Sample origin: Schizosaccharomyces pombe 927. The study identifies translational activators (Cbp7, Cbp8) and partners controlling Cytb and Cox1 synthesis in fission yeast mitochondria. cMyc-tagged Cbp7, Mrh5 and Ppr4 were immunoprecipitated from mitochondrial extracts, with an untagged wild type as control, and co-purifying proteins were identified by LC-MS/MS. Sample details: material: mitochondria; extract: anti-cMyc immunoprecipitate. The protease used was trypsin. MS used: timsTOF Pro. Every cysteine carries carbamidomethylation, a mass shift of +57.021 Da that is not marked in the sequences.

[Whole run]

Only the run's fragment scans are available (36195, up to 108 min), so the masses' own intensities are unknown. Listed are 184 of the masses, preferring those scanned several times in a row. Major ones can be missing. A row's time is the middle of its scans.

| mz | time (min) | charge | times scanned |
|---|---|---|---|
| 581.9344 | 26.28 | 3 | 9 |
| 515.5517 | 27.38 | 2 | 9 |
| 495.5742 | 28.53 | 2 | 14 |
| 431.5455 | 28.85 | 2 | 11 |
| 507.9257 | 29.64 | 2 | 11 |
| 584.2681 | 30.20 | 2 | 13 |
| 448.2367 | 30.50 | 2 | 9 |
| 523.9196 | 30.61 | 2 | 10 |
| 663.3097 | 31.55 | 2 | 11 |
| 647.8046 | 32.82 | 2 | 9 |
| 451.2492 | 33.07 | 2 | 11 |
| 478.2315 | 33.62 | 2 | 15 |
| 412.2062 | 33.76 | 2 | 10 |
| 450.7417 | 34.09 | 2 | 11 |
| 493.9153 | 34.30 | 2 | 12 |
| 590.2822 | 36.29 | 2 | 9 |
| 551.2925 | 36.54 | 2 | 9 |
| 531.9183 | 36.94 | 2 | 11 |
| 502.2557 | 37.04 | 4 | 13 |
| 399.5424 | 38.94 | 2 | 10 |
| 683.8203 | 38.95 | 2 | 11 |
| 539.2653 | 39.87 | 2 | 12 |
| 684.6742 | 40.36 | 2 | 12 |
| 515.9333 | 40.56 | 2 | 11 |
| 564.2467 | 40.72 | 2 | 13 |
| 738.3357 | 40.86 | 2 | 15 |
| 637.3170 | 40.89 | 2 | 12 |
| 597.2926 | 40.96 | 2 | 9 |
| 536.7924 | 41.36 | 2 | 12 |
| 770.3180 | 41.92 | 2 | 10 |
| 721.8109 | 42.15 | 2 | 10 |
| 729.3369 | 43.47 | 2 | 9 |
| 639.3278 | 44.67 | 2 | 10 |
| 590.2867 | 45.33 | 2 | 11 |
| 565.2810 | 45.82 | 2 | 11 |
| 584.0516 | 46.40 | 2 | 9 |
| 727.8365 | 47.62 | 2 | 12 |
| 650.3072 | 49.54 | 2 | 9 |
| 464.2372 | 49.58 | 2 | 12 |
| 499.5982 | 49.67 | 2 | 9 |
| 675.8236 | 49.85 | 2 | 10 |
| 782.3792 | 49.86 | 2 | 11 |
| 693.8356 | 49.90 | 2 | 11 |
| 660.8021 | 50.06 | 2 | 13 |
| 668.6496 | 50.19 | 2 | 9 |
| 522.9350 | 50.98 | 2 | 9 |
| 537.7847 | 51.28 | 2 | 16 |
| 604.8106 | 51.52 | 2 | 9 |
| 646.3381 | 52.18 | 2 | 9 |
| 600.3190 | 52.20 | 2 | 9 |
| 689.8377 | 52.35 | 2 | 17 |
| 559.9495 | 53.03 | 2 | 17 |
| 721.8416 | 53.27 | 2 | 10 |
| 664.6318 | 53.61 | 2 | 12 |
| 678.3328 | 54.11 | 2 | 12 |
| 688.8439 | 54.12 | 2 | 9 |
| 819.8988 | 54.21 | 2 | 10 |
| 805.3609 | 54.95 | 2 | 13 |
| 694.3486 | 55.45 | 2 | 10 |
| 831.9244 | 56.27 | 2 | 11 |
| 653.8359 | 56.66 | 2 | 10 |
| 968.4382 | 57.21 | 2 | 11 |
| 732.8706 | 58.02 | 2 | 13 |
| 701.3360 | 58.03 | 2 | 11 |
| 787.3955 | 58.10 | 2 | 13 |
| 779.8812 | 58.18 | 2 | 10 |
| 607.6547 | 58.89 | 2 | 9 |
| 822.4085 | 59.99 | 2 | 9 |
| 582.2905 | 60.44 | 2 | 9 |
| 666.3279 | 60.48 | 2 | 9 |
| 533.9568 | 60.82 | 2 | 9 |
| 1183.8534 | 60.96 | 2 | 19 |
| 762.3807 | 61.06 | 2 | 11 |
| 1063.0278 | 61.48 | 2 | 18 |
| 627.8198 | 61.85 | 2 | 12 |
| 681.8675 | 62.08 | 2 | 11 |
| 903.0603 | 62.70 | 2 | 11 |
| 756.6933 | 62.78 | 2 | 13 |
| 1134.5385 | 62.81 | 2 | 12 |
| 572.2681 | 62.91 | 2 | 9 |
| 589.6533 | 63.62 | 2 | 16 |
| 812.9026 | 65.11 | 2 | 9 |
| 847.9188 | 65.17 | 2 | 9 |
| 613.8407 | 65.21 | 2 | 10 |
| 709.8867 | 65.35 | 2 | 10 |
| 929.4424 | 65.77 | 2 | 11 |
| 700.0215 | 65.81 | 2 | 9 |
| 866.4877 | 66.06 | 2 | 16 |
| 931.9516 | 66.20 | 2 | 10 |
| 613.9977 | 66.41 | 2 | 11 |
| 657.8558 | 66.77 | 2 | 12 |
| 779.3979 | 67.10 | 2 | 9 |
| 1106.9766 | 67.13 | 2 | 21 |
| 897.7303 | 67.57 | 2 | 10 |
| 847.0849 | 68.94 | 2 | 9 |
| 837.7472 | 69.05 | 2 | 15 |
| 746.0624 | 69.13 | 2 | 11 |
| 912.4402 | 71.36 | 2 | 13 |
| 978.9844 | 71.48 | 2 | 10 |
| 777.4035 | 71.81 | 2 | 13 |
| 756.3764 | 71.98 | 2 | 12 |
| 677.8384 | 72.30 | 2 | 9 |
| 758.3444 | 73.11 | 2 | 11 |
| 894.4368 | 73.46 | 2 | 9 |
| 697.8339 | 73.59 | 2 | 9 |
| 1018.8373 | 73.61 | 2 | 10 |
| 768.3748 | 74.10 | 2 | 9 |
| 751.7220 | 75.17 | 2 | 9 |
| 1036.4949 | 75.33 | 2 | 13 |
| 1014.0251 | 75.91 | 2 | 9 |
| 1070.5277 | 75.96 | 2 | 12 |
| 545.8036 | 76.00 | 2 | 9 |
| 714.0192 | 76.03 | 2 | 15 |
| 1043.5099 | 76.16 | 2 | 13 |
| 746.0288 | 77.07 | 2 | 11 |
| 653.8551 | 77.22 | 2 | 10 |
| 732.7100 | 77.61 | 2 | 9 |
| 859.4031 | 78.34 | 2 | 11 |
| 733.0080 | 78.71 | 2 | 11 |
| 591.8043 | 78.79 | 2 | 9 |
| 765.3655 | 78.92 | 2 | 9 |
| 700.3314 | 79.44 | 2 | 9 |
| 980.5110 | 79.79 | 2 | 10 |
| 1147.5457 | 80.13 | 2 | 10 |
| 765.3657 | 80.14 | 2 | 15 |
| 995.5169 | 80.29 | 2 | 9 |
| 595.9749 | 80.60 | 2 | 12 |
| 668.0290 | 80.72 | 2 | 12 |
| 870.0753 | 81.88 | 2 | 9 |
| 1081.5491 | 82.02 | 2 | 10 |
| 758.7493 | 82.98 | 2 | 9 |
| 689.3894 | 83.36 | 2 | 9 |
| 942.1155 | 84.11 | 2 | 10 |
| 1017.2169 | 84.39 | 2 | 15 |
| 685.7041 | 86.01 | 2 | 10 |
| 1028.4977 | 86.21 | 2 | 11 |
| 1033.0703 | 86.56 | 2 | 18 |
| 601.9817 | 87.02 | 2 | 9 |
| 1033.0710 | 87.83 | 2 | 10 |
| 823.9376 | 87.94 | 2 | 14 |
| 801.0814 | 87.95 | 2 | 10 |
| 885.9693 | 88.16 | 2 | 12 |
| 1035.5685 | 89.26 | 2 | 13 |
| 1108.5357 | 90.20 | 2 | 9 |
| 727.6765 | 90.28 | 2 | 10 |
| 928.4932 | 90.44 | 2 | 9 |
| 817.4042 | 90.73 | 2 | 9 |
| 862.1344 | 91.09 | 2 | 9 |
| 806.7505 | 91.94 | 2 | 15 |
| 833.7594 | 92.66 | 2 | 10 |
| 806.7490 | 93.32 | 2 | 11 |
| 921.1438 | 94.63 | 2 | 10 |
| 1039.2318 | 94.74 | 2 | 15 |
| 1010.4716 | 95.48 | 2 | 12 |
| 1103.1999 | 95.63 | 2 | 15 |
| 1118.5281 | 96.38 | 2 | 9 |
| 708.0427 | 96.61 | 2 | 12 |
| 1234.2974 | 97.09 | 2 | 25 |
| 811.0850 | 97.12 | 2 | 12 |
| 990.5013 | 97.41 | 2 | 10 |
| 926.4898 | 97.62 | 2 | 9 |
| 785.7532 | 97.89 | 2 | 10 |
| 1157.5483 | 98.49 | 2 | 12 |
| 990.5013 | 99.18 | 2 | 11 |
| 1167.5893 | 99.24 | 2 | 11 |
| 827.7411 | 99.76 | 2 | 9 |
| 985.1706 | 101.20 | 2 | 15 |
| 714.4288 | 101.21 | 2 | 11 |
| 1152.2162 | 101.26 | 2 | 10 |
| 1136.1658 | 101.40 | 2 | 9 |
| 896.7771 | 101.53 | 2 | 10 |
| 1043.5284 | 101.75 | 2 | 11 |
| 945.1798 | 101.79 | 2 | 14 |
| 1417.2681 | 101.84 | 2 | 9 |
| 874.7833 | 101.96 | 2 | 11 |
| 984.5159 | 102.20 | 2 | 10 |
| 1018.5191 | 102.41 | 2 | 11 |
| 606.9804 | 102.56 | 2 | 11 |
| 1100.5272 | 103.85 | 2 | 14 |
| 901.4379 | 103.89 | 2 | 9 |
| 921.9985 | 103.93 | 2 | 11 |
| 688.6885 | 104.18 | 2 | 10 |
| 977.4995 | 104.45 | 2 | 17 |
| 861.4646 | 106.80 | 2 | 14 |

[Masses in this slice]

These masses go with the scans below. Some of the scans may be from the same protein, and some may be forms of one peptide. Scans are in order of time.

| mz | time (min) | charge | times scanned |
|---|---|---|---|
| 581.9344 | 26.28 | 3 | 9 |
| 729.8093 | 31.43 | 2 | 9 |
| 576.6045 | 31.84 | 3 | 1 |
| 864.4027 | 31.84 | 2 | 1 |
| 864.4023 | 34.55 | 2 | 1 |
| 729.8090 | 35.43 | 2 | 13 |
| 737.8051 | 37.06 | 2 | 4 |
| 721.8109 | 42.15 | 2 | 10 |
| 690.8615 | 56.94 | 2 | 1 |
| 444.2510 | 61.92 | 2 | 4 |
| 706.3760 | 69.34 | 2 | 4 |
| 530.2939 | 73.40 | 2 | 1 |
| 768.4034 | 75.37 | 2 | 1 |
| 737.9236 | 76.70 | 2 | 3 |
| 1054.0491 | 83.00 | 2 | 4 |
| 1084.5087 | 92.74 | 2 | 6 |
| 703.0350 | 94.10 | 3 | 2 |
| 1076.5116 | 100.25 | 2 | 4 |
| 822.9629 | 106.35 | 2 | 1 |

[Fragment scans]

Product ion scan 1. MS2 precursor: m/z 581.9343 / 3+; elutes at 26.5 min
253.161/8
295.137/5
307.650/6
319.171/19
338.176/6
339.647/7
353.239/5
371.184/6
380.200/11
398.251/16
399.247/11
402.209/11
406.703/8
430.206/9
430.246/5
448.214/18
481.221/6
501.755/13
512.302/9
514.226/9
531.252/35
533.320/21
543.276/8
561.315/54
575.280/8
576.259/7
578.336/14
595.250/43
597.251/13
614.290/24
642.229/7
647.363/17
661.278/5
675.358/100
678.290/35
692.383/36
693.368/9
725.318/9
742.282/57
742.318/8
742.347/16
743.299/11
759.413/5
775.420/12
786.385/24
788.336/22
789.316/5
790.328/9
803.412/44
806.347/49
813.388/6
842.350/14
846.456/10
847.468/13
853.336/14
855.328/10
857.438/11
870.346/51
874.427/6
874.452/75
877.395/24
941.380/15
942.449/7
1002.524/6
Candidate: IRGAYNQAQM[Oxidation]M[Oxidation]ESGR
Assignment confidence: almost certain
Other possibilities: none
Peak labels: 253.161: b2-NH3, 319.171: y3, 338.176: b6++, 398.251: b4, 402.209: b7++, 430.206: y4-H2O, 448.214: y4, 501.755: b9++, 531.252: y5-CH4SO, 533.320: a5, 561.315: b5, 575.280: b10++, 576.259: precursor-NH3+++, 595.250: y5, 647.363: a6, 675.358: b6, 678.290: y6-CH4SO, 742.282: y6, 775.420: a7, 786.385: b7-NH3, 803.412: b7, 806.347: y7-CH4SO, 846.456: a8, 857.438: b8-NH3, 870.346: y7, 874.452: b8, 941.380: y8, 1002.524: b9

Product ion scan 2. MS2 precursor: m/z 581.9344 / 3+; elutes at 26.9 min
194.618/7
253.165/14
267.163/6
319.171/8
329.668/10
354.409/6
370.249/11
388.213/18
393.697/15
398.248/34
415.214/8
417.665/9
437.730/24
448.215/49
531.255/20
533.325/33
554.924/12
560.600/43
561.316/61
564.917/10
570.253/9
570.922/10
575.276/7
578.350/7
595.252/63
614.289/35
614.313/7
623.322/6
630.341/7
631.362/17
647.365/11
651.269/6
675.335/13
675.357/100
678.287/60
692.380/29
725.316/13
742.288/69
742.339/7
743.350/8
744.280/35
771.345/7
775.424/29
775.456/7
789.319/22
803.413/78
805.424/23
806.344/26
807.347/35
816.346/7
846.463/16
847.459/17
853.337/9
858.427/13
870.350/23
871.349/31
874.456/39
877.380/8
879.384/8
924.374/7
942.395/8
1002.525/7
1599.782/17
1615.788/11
The same precursor as scan 1 and at about the same time. The peaks in common include that scan's b8, b9, b10++, y3, y4, y5, y6 and y7.
Candidate: IRGAYNQAQM[Oxidation]M[Oxidation]ESGR
Assignment confidence: almost certain
Other possibilities: none
Peak labels: 253.165: b2-NH3, 319.171: y3, 329.668: b6-NH3++, 393.697: b7-NH3++, 398.248: b4, 437.730: b8++, 448.215: y4, 531.255: y5-CH4SO, 560.600: precursor-CH4SO+++, 561.316: b5, 575.276: b10++, 595.252: y5, 647.365: a6, 675.357: b6, 678.287: y6-CH4SO, 742.288: y6, 775.424: a7, 803.413: b7, 806.344: y7-CH4SO, 807.347: y14-NH3++, 846.463: a8, 847.459: a8 13C, 870.350: y7, 874.456: b8, 877.380: y8-CH4SO, 1002.525: b9

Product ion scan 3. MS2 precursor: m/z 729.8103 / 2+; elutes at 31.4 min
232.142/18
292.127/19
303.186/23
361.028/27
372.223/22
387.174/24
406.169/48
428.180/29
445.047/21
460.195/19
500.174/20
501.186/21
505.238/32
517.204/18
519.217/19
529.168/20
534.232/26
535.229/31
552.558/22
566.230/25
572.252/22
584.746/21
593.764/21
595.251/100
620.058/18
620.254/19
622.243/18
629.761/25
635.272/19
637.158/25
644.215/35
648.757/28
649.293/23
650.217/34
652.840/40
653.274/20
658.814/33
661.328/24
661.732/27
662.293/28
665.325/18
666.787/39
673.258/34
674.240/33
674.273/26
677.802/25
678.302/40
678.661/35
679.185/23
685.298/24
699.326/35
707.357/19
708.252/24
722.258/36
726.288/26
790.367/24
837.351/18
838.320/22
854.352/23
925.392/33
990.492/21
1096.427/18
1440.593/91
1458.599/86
Candidate: GAYNQAQMM[Oxidation]ESGR
Assignment confidence: almost certain
Other possibilities: none
Peak labels: 232.142: y2, 292.127: b3, 406.169: b4, 517.204: b5-NH3, 534.232: b5, 595.251: y5, 662.293: y6-CH4SO, 726.288: y6, 854.352: y7, 925.392: y8

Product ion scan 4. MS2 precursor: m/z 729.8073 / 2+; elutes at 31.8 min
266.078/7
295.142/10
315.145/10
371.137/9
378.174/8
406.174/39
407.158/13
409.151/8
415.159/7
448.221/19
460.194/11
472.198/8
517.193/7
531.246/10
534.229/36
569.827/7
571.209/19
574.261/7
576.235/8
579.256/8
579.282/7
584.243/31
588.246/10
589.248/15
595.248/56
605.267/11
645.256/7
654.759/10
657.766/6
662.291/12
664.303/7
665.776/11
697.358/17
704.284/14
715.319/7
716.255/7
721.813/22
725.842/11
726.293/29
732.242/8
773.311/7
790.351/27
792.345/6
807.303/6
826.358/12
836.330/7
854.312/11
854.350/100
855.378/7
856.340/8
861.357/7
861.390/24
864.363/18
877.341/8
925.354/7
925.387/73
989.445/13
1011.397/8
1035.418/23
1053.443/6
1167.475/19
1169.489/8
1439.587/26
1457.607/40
Same precursor as scan 3 and at about the same time. Recurring here: that scan's b4, b5, y5, y6, y7 and y8.
Candidate: GAYNQAQMM[Oxidation]ESGR
Assignment confidence: highly likely
Other possibilities: GAYNQAQM[Oxidation]MESGR, less likely
The fragments leave the site open.
Peak labels, taking the likeliest candidate: 378.174: a4, 406.174: b4, 448.221: y4, 534.229: b5, 584.243: y10++, 588.246: b6-NH3, 595.248: y5, 605.267: b6, 662.291: y6-CH4SO, 665.776: y11++, 715.319: b7-H2O, 726.293: y6, 790.351: y7-CH4SO, 836.330: y7-H2O, 854.350: y7, 861.390: y8-CH4SO, 864.363: b8, 925.387: y8, 989.445: y9-CH4SO, 1011.397: b9, 1035.418: y9-H2O, 1053.443: y9, 1167.475: y10

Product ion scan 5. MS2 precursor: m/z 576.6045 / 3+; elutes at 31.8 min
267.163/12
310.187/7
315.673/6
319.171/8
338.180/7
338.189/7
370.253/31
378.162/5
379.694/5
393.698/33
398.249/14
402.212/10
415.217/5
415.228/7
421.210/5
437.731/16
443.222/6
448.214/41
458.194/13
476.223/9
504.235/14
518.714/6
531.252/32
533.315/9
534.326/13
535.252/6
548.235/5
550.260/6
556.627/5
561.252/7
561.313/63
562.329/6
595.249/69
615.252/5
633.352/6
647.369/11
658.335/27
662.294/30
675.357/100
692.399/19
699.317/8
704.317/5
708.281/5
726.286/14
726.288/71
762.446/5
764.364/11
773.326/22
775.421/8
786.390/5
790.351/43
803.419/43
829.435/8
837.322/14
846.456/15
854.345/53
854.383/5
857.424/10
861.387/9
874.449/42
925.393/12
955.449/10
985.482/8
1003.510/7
Against scan 1, this peptide measures about 15.99 Da lighter. The peaks in common include scan 1's b6, b6++, b7, b7++, b8, y3, y4 and y5. Shifted by that mass: scan 1's y6 to 726.288, y7 to 854.345, y8 to 925.393.
Candidate: IRGAYNQAQMM[Oxidation]ESGR
Assignment confidence: almost certain
Other possibilities: none
Peak labels: 310.187: b3-NH3, 319.171: y3, 338.180: b6++, 370.253: a4, 393.698: b7-NH3++, 398.249: b4, 402.212: b7++, 437.731: b8++, 448.214: y4, 518.714: y9-NH3++, 531.252: y5-CH4SO, 533.315: a5, 561.313: b5, 595.249: y5, 658.335: b6-NH3, 662.294: y6-CH4SO, 675.357: b6, 708.281: y6-H2O, 726.288: y6, 775.421: a7, 786.390: b7-NH3, 790.351: y7-CH4SO, 803.419: b7, 837.322: y7-NH3, 846.456: a8, 854.345: y7, 857.424: b8-NH3, 861.387: y8-CH4SO, 874.449: b8, 925.393: y8, 985.482: b9-NH3

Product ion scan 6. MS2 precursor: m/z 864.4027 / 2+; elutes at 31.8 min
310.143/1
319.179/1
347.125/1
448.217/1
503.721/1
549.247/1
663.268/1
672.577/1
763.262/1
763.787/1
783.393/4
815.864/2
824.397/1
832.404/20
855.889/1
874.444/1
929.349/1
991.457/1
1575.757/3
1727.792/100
Candidate: IRGAYNQAQM[Oxidation]MESGR
Assignment confidence: less likely
Other possibilities: IRGAYNQAQMM[Oxidation]ESGR, less likely
The fragments leave the site open.
Peak labels, taking the likeliest candidate: 448.217: y4, 832.404: precursor-CH4SO++, 855.889: precursor-NH3++, 874.444: b8, 1727.792: precursor

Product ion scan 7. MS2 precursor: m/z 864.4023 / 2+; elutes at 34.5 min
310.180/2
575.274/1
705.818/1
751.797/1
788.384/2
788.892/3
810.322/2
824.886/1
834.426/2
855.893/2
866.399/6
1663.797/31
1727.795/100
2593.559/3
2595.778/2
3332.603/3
Candidate: IRGAYNQAQM[Oxidation]MESGR
Assignment confidence: about even
Other possibilities: IRGAYNQAQMM[Oxidation]ESGR, less likely
The fragments leave the site open.
Peak labels, taking the likeliest candidate: 575.274: b10++, 855.893: precursor-NH3++, 1727.795: precursor

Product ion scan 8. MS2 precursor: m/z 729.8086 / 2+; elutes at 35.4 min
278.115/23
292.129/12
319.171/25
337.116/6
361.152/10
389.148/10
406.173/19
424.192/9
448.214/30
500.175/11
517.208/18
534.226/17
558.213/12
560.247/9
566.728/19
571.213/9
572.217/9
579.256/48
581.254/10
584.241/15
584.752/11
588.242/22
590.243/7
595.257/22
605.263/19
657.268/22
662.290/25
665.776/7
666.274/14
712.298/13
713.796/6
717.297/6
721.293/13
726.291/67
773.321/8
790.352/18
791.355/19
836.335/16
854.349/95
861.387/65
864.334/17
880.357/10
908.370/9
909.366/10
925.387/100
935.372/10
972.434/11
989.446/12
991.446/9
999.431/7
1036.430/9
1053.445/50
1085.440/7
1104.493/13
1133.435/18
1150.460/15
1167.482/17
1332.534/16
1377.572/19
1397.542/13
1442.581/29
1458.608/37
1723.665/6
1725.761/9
Same precursor as scan 4, but 4 min later. A modification may sit on another residue here, which would move the fragments between the two sites. Recurring here: scan 4's y4, y6, y7, y8, y9, y10, y10++ and y11++.
Candidate: GAYNQAQM[Oxidation]MESGR
Assignment confidence: highly likely
Other possibilities: none
Peak labels: 278.115: internal YN, 292.129: b3, 319.171: y3, 389.148: b4-NH3, 406.173: b4, 448.214: y4, 517.208: b5-NH3, 534.226: b5, 579.256: y5, 584.241: y10++, 588.242: b6-NH3, 605.263: b6, 657.268: y11-NH3++, 662.290: y6-CH4SO, 665.776: y11++, 721.293: precursor-NH3++, 726.291: y6, 790.352: y7-CH4SO, 836.335: y7-H2O, 854.349: y7, 861.387: y8-CH4SO, 880.357: b8, 908.370: y8-NH3, 909.366: y8-NH3 13C, 925.387: y8, 989.446: y9-CH4SO, 1036.430: y9-NH3, 1053.445: y9, 1150.460: y10-NH3, 1167.482: y10, 1458.608: precursor

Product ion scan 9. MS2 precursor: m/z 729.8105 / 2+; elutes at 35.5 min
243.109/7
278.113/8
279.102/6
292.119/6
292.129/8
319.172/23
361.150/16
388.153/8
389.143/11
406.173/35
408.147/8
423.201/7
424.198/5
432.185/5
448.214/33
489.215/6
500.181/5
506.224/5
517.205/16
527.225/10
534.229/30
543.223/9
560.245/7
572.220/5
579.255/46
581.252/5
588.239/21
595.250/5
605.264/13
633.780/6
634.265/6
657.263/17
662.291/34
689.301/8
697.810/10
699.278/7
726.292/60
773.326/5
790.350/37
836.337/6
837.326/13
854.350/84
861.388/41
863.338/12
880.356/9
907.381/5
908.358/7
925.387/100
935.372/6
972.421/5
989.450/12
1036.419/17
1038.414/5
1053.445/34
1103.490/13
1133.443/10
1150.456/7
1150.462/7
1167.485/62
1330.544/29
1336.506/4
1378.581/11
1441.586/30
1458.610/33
The same precursor as scan 3, but 4 min later. A modification may sit on another residue here, which would move the fragments between the two sites. The peaks in common include scan 3's b3, b4, b5, y6, y7 and y8.
Candidate: GAYNQAQM[Oxidation]MESGR
Assignment confidence: highly likely
Other possibilities: none
Peak labels: 243.109: internal NQ, 278.113: internal YN, 292.129: b3, 319.172: y3, 389.143: b4-NH3, 406.173: b4, 448.214: y4, 517.205: b5-NH3, 527.225: y9++, 534.229: b5, 579.255: y5, 588.239: b6-NH3, 605.264: b6, 657.263: y11-NH3++, 662.291: y6-CH4SO, 697.810: precursor-CH4SO++, 726.292: y6, 790.350: y7-CH4SO, 836.337: y7-H2O, 837.326: y7-NH3, 854.350: y7, 861.388: y8-CH4SO, 863.338: b8-NH3, 880.356: b8, 907.381: y8-H2O, 908.358: y8-NH3, 925.387: y8, 989.450: y9-CH4SO, 1036.419: y9-NH3, 1053.445: y9, 1103.490: y10-CH4SO, 1150.462: y10-NH3, 1167.485: y10, 1330.544: y11, 1458.610: precursor

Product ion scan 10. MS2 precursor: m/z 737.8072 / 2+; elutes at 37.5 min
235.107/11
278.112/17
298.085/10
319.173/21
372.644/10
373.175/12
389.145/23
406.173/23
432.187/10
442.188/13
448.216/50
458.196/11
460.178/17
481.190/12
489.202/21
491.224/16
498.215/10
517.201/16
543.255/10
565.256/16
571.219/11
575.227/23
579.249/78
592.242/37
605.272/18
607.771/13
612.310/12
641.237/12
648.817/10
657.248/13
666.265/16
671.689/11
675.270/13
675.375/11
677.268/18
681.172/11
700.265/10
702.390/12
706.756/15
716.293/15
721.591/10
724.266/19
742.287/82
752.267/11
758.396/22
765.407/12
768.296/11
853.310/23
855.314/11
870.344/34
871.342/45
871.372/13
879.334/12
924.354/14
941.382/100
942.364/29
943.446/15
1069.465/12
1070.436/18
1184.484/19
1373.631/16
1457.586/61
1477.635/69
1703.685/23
Relative to scan 9, the neutral mass is about 15.99 Da heavier. The peaks in common include that scan's b4, b6, y3 and y4. Shifted by that mass: that scan's y6 to 742.287, y7 to 870.344, y8 to 941.382.
Candidate: GAYNQAQM[Oxidation]M[Oxidation]ESGR
Assignment confidence: almost certain
Other possibilities: none
Peak labels: 319.173: y3, 389.145: b4-NH3, 406.173: b4, 448.216: y4, 517.201: b5-NH3, 592.242: y10++, 605.272: b6, 742.287: y6, 870.344: y7, 924.354: y8-NH3, 941.382: y8

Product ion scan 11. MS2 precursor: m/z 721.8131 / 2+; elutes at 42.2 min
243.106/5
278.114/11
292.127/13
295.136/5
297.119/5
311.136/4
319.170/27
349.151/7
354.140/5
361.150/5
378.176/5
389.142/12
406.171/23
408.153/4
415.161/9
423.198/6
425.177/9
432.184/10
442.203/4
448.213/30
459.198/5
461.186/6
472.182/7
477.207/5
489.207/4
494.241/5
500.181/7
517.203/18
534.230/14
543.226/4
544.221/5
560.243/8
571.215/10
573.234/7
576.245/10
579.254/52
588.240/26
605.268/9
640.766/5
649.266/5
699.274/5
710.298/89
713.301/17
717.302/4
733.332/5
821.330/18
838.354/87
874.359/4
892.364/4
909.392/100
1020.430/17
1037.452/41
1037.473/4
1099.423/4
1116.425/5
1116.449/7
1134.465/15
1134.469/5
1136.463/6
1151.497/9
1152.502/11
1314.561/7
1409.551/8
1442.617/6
Against scan 4, this peptide measures about 15.99 Da lighter. The peaks in common include scan 4's b4, b5, b6 and y4. Shifted by that mass: scan 4's y5 to 579.254, y6 to 710.298, y7 to 838.354, y8 to 909.392, y9 to 1037.452.
Candidate: GAYNQAQMMESGR
Assignment confidence: almost certain
Other possibilities: none
Peak labels: 243.106: internal NQ, 278.114: internal YN, 292.127: b3, 319.170: y3, 349.151: internal AYN, 378.176: a4, 389.142: b4-NH3, 406.171: b4, 442.203: internal NQAQ, 448.213: y4, 477.207: internal AYNQ, 517.203: b5-NH3, 534.230: b5, 576.245: y10++, 579.254: y5, 588.240: b6-NH3, 605.268: b6, 649.266: y11-NH3++, 710.298: y6, 713.301: precursor-NH3++, 733.332: b7, 821.330: y7-NH3, 838.354: y7, 892.364: y8-NH3, 909.392: y8, 1020.430: y9-NH3, 1037.452: y9, 1134.465: y10-NH3, 1151.497: y10, 1152.502: y10 13C, 1314.561: y11, 1442.617: precursor

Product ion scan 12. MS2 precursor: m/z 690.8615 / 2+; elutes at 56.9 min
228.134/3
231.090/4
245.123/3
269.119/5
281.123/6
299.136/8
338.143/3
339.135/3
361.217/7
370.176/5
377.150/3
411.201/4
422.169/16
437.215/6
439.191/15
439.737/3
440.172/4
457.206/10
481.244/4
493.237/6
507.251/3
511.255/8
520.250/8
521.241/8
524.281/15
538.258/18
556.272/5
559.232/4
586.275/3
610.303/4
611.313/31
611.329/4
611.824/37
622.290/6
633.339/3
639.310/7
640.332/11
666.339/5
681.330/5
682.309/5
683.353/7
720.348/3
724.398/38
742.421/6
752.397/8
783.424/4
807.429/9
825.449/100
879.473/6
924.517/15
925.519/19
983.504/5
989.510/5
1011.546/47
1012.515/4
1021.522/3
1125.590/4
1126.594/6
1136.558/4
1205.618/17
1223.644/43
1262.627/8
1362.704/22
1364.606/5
Candidate: TGPNSVTLSYVSR
Assignment confidence: almost certain
Other possibilities: none
Peak labels: 228.134: a3, 245.123: y2-NH3, 281.123: internal PNS-H2O, 299.136: internal PNS, 361.217: y3, 370.176: b4, 439.191: b5-H2O, 440.172: b5-NH3, 457.206: b5, 507.251: y4-NH3, 524.281: y4, 538.258: b6-H2O, 556.272: b6, 611.313: y5, 611.824: y11++, 639.310: b7-H2O, 640.332: y12++, 724.398: y6, 752.397: b8-H2O, 807.429: y7-H2O, 825.449: y7, 924.517: y8, 1011.546: y9, 1125.590: y10, 1126.594: y10 13C, 1205.618: y11-NH3, 1262.627: y12-NH3

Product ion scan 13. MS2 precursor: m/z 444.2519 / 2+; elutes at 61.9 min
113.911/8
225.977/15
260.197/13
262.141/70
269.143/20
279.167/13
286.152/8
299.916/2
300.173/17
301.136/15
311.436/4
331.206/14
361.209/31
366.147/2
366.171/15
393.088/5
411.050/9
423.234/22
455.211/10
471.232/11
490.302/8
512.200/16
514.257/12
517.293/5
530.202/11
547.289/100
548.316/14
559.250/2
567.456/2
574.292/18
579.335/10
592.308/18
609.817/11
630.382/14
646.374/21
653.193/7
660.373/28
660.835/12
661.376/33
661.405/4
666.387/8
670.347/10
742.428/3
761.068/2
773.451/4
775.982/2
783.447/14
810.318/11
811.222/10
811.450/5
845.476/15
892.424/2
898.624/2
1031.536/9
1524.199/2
Candidate: NILWVDK
Assignment confidence: almost certain
Other possibilities: none
Peak labels: 262.141: y2, 361.209: y3, 547.289: y4, 660.373: y5, 773.451: y6

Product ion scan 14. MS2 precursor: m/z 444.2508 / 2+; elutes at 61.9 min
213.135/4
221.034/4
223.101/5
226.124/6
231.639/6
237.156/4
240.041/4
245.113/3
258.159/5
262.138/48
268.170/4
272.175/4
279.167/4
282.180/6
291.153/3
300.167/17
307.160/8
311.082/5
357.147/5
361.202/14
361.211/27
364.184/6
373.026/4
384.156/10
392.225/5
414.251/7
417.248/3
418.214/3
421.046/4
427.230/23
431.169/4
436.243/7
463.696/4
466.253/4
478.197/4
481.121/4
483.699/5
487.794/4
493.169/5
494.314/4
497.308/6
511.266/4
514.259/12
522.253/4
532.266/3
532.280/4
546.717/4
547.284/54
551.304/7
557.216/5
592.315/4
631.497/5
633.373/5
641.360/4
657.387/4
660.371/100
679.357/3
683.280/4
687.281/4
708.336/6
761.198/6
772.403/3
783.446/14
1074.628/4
Same precursor as scan 13 and at about the same time. Recurring here: scan 13's y2, y3, y4 and y5.
Candidate: NILWVDK
Assignment confidence: highly likely
Other possibilities: none
Peak labels: 245.113: y2-NH3, 262.138: y2, 361.211: y3, 547.284: y4, 660.371: y5

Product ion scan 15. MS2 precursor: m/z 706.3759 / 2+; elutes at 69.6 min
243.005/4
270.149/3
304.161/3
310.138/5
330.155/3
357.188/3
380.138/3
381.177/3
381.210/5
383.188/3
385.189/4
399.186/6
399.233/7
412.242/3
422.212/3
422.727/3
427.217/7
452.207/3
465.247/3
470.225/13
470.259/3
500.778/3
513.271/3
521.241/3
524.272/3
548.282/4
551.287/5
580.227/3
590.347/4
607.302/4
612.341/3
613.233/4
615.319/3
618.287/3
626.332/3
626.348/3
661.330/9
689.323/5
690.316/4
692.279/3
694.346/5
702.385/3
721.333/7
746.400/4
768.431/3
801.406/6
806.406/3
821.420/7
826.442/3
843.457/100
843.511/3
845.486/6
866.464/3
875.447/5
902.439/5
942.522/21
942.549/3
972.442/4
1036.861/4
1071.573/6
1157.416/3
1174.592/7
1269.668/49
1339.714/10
Candidate: AAPTEVPSILEER
Assignment confidence: almost certain
Other possibilities: none
Peak labels: 304.161: y2, 399.186: internal APTE, 427.217: internal PTEV, 452.207: b5-H2O, 470.225: b5, 524.272: internal PTEVP, 551.287: b6-H2O, 626.332: y11-H2O++, 746.400: y6, 826.442: y7-NH3, 843.457: y7, 866.464: b9, 942.522: y8, 1071.573: y9, 1269.668: y11

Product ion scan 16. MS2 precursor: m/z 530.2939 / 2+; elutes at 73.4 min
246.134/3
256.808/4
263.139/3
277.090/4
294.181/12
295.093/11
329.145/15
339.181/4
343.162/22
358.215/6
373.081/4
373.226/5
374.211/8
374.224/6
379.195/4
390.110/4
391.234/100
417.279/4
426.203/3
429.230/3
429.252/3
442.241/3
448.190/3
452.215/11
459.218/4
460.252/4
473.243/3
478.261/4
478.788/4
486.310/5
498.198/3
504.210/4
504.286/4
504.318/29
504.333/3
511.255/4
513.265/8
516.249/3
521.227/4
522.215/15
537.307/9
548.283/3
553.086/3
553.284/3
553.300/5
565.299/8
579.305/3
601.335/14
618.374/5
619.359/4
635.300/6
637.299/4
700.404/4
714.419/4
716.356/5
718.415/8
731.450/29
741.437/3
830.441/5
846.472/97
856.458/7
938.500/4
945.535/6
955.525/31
Candidate: NVDLNIPFK
Assignment confidence: almost certain
Other possibilities: none
Peak labels: 294.181: y2, 329.145: b3, 343.162: internal DLN, 358.215: internal IPF, 373.226: y3-H2O, 374.211: y3-NH3, 391.234: y3, 486.310: y4-H2O, 504.318: y4, 601.335: y5-NH3, 714.419: y6-NH3, 731.450: y6, 846.472: y7, 945.535: y8

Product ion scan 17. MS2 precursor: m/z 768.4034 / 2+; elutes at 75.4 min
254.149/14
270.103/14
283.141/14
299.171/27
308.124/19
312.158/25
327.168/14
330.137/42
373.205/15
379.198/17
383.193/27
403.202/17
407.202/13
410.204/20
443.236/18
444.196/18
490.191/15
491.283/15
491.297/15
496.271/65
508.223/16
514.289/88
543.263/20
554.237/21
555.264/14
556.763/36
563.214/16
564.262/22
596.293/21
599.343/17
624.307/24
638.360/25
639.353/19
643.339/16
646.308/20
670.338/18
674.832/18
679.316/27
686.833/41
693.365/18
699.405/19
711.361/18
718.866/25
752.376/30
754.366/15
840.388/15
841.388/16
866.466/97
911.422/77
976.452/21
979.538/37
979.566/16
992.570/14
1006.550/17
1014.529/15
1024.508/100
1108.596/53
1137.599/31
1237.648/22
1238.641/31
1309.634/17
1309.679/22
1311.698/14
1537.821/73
Candidate: VQAEELVEFSSGIK
Assignment confidence: almost certain
Other possibilities: none
Peak labels: 299.171: b3, 410.204: b4-H2O, 491.283: y5, 638.360: y6, 670.338: b6, 718.866: y13++, 752.376: b7-NH3, 866.466: y8, 979.538: y9, 1108.596: y10, 1237.648: y11

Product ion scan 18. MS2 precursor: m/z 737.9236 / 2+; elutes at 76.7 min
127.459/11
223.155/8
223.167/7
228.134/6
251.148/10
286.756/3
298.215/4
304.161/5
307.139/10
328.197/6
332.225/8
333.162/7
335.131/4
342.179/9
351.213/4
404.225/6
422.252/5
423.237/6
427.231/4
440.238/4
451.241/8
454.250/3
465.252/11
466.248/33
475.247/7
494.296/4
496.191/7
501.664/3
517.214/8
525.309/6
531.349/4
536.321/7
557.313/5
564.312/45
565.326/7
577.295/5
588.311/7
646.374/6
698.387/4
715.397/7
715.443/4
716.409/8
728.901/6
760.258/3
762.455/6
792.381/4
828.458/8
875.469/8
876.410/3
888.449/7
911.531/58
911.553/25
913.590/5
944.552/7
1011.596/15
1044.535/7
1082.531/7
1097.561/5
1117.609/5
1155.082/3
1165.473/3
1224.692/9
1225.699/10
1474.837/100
Candidate: HIVDVPVGEALLGR
Assignment confidence: highly likely
Other possibilities: none
Peak labels: 223.155: a2, 251.148: b2, 328.197: y3-NH3, 465.252: b4, 536.321: a5, 564.312: b5, 698.387: y7-NH3, 715.397: y7, 911.531: y9, 1224.692: y12, 1225.699: b12-H2O, 1474.837: precursor

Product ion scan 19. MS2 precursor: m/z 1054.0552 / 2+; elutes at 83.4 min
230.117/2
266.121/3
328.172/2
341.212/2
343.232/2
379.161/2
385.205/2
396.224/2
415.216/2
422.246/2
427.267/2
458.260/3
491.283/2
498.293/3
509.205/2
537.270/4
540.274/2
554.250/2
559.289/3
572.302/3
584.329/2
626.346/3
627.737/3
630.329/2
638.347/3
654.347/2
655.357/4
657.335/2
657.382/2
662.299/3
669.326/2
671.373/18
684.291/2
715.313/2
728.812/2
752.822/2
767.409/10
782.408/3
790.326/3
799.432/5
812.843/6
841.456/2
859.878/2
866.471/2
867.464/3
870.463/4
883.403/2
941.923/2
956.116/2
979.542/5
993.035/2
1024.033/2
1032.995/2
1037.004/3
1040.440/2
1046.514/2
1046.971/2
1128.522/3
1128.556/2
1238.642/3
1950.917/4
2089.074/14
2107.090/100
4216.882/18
Compared with scan 17, this peptide measures about 571.30 Da heavier. The peaks in common include that scan's y5, y6, y8 and y9. Shifted by that mass: scan 17's b3 to 870.463 (b9 here).
Candidate: ISGLSNVQAEELVEFSSGIK
Assignment confidence: highly likely
Other possibilities: none
Peak labels: 458.260: b5, 491.283: y5, 572.302: b6, 638.347: y6, 654.347: b7-NH3, 671.373: b7, 782.408: b8-NH3, 799.432: b8, 866.471: y8, 870.463: b9, 979.542: y9, 1128.556: b11, 2107.090: precursor

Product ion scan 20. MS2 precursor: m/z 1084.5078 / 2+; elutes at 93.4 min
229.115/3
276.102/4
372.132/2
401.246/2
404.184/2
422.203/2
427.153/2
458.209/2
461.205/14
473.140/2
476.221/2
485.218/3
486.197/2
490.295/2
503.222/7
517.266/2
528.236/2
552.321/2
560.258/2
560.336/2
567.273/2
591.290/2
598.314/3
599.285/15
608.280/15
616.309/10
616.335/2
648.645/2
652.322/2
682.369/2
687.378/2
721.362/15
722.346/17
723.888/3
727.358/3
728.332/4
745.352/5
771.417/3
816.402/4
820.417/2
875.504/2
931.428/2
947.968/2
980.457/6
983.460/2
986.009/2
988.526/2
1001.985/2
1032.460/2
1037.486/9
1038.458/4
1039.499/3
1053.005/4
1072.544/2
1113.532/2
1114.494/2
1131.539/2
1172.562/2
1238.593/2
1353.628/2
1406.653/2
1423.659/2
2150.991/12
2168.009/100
Candidate: GM[Oxidation]ALNLEADTVGCVLFGNDR
Assignment confidence: almost certain
Other possibilities: none
Peak labels: 276.102: b3, 404.184: y3, 461.205: y4, 485.218: b5-H2O, 486.197: b5-NH3, 503.222: b5, 560.258: y10-NH3++, 599.285: b6-NH3, 608.280: y5, 616.309: b6, 721.362: y6, 727.358: b7-H2O, 728.332: b7-NH3, 745.352: b7, 816.402: b8, 820.417: y7, 931.428: b9, 980.457: y8, 1032.460: b10, 1037.486: y9, 1113.532: b11-H2O, 1114.494: b11-NH3, 1131.539: b11, 1406.653: y13-NH3, 1423.659: y13, 2168.009: precursor

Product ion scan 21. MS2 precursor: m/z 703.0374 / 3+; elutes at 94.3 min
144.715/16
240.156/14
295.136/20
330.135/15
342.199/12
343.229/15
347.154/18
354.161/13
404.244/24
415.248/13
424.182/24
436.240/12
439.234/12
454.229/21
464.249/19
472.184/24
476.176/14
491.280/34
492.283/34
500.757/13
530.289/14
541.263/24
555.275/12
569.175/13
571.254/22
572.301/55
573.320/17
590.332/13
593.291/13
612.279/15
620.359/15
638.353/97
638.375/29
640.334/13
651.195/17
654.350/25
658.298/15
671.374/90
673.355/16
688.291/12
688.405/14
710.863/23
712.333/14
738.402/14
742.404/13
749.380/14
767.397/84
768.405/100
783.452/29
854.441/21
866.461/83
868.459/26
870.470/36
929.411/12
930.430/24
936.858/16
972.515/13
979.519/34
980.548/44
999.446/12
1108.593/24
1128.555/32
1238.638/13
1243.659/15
Same neutral mass as scan 19, at another charge, but 11 min later. Shared peaks include scan 19's b6, b7, b9, b11, y5, y6 and y8.
Candidate: ISGLSNVQAEELVEFSSGIK
Assignment confidence: almost certain
Other possibilities: none
Peak labels: 491.280: y5, 555.275: b6-NH3, 572.301: b6, 638.353: y6, 654.350: b7-NH3, 671.374: b7, 749.380: y7-H2O, 767.397: y7, 768.405: y14++, 866.461: y8, 870.470: b9, 1108.593: y10, 1128.555: b11

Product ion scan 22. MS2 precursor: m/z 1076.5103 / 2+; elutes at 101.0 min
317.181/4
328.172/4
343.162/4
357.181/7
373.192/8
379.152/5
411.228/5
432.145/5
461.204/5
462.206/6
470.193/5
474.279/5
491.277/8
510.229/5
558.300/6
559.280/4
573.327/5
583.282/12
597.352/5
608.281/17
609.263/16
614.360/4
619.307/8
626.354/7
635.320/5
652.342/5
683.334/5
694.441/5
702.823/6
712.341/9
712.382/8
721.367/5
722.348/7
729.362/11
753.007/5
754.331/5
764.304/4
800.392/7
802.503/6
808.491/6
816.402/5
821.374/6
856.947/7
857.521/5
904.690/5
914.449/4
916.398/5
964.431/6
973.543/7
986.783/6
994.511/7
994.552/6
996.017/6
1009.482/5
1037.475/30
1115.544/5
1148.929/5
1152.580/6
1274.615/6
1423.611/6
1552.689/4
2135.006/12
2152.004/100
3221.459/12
Relative to scan 20, the neutral mass is about 16.00 Da lighter. The peaks in common include scan 20's y4, y5, y6 and y9. Moved by the same mass: that scan's b7 to 729.362, b8 to 800.392, b11 to 1115.544.
Candidate: GMALNLEADTVGCVLFGNDR
Assignment confidence: highly likely
Other possibilities: none
Peak labels: 357.181: internal NLE, 373.192: b4, 461.204: y4, 583.282: b6-NH3, 608.281: y5, 619.307: y11++, 712.341: y13++, 721.367: y6, 729.362: b7, 800.392: b8, 1037.475: y9, 1115.544: b11, 1552.689: y14

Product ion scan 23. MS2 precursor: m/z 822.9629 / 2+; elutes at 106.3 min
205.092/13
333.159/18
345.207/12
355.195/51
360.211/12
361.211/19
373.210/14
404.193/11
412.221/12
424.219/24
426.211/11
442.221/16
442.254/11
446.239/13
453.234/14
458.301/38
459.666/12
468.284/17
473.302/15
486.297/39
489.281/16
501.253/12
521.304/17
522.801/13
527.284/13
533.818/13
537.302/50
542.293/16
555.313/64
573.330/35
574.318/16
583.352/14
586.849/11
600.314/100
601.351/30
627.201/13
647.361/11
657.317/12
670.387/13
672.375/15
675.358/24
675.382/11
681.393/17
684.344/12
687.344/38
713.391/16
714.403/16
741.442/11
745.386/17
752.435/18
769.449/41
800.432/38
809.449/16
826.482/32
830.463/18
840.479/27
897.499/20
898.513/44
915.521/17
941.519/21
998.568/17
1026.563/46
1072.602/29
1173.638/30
Candidate: LGTTLSPVAGFQLLDI
Assignment confidence: almost certain
Other possibilities: none
Peak labels: 333.159: internal GFQ, 355.195: b4-H2O, 360.211: y3, 373.210: b4, 404.193: internal AGFQ, 446.239: internal GFQL, 458.301: a5, 468.284: b5-H2O, 473.302: y4, 486.297: b5, 555.313: b6-H2O, 573.330: b6, 583.352: y5-H2O, 600.314: internal PVAGFQ, 601.351: y5, 670.387: b7, 769.449: b8, 840.479: b9, 897.499: b10, 1026.563: b11-H2O, 1072.602: y10

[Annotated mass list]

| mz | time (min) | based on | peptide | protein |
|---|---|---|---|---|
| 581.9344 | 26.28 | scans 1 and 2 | IRGAYNQAQM[Oxidation]M[Oxidation]ESGR | atp1 |
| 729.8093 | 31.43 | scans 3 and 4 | GAYNQAQMM[Oxidation]ESGR | atp1 |
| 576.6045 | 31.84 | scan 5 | IRGAYNQAQMM[Oxidation]ESGR | atp1 |
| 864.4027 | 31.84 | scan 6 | IRGAYNQAQM[Oxidation]MESGR (only a guess) | atp1, if the peptide is right |
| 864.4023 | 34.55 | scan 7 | IRGAYNQAQM[Oxidation]MESGR (only a guess) | atp1, if the peptide is right |
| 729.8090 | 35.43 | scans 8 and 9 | GAYNQAQM[Oxidation]MESGR | atp1 |
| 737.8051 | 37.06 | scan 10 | GAYNQAQM[Oxidation]M[Oxidation]ESGR | atp1 |
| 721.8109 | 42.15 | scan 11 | GAYNQAQMMESGR | atp1 |
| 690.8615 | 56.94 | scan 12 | TGPNSVTLSYVSR | lcb4 |
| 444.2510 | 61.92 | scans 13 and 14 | NILWVDK | lcb4 |
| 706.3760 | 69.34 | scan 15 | AAPTEVPSILEER | atp1 |
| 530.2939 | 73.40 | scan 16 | NVDLNIPFK | lcb4 |
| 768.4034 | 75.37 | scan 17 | VQAEELVEFSSGIK | atp1 |
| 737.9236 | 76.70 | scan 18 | HIVDVPVGEALLGR | atp1 |
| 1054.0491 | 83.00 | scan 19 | ISGLSNVQAEELVEFSSGIK | atp1 |
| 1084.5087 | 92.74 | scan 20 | GM[Oxidation]ALNLEADTVGCVLFGNDR | atp1 |
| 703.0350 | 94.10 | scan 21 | ISGLSNVQAEELVEFSSGIK | atp1 |
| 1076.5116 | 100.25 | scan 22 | GMALNLEADTVGCVLFGNDR | atp1 |
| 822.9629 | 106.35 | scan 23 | LGTTLSPVAGFQLLDI | lcb4 |

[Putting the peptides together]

- Scans 1, 2, 3, 4, 5, 8, 9, 10, 11, 15, 17, 18, 19, 20, 21 and 22: 7 peptides of ATP synthase subunit alpha, mitochondrial (atp1, P24487). These scans cover residues 31-58, 69-108 and 121-134 of its 536 residues. Scans 6 and 7 may belong here too.
- Scans 12, 13, 14, 16 and 23: 4 peptides of Sphingoid long chain base kinase 4 (lcb4, O14159). These scans cover residues 43-71 and 443-458 of its 458 residues.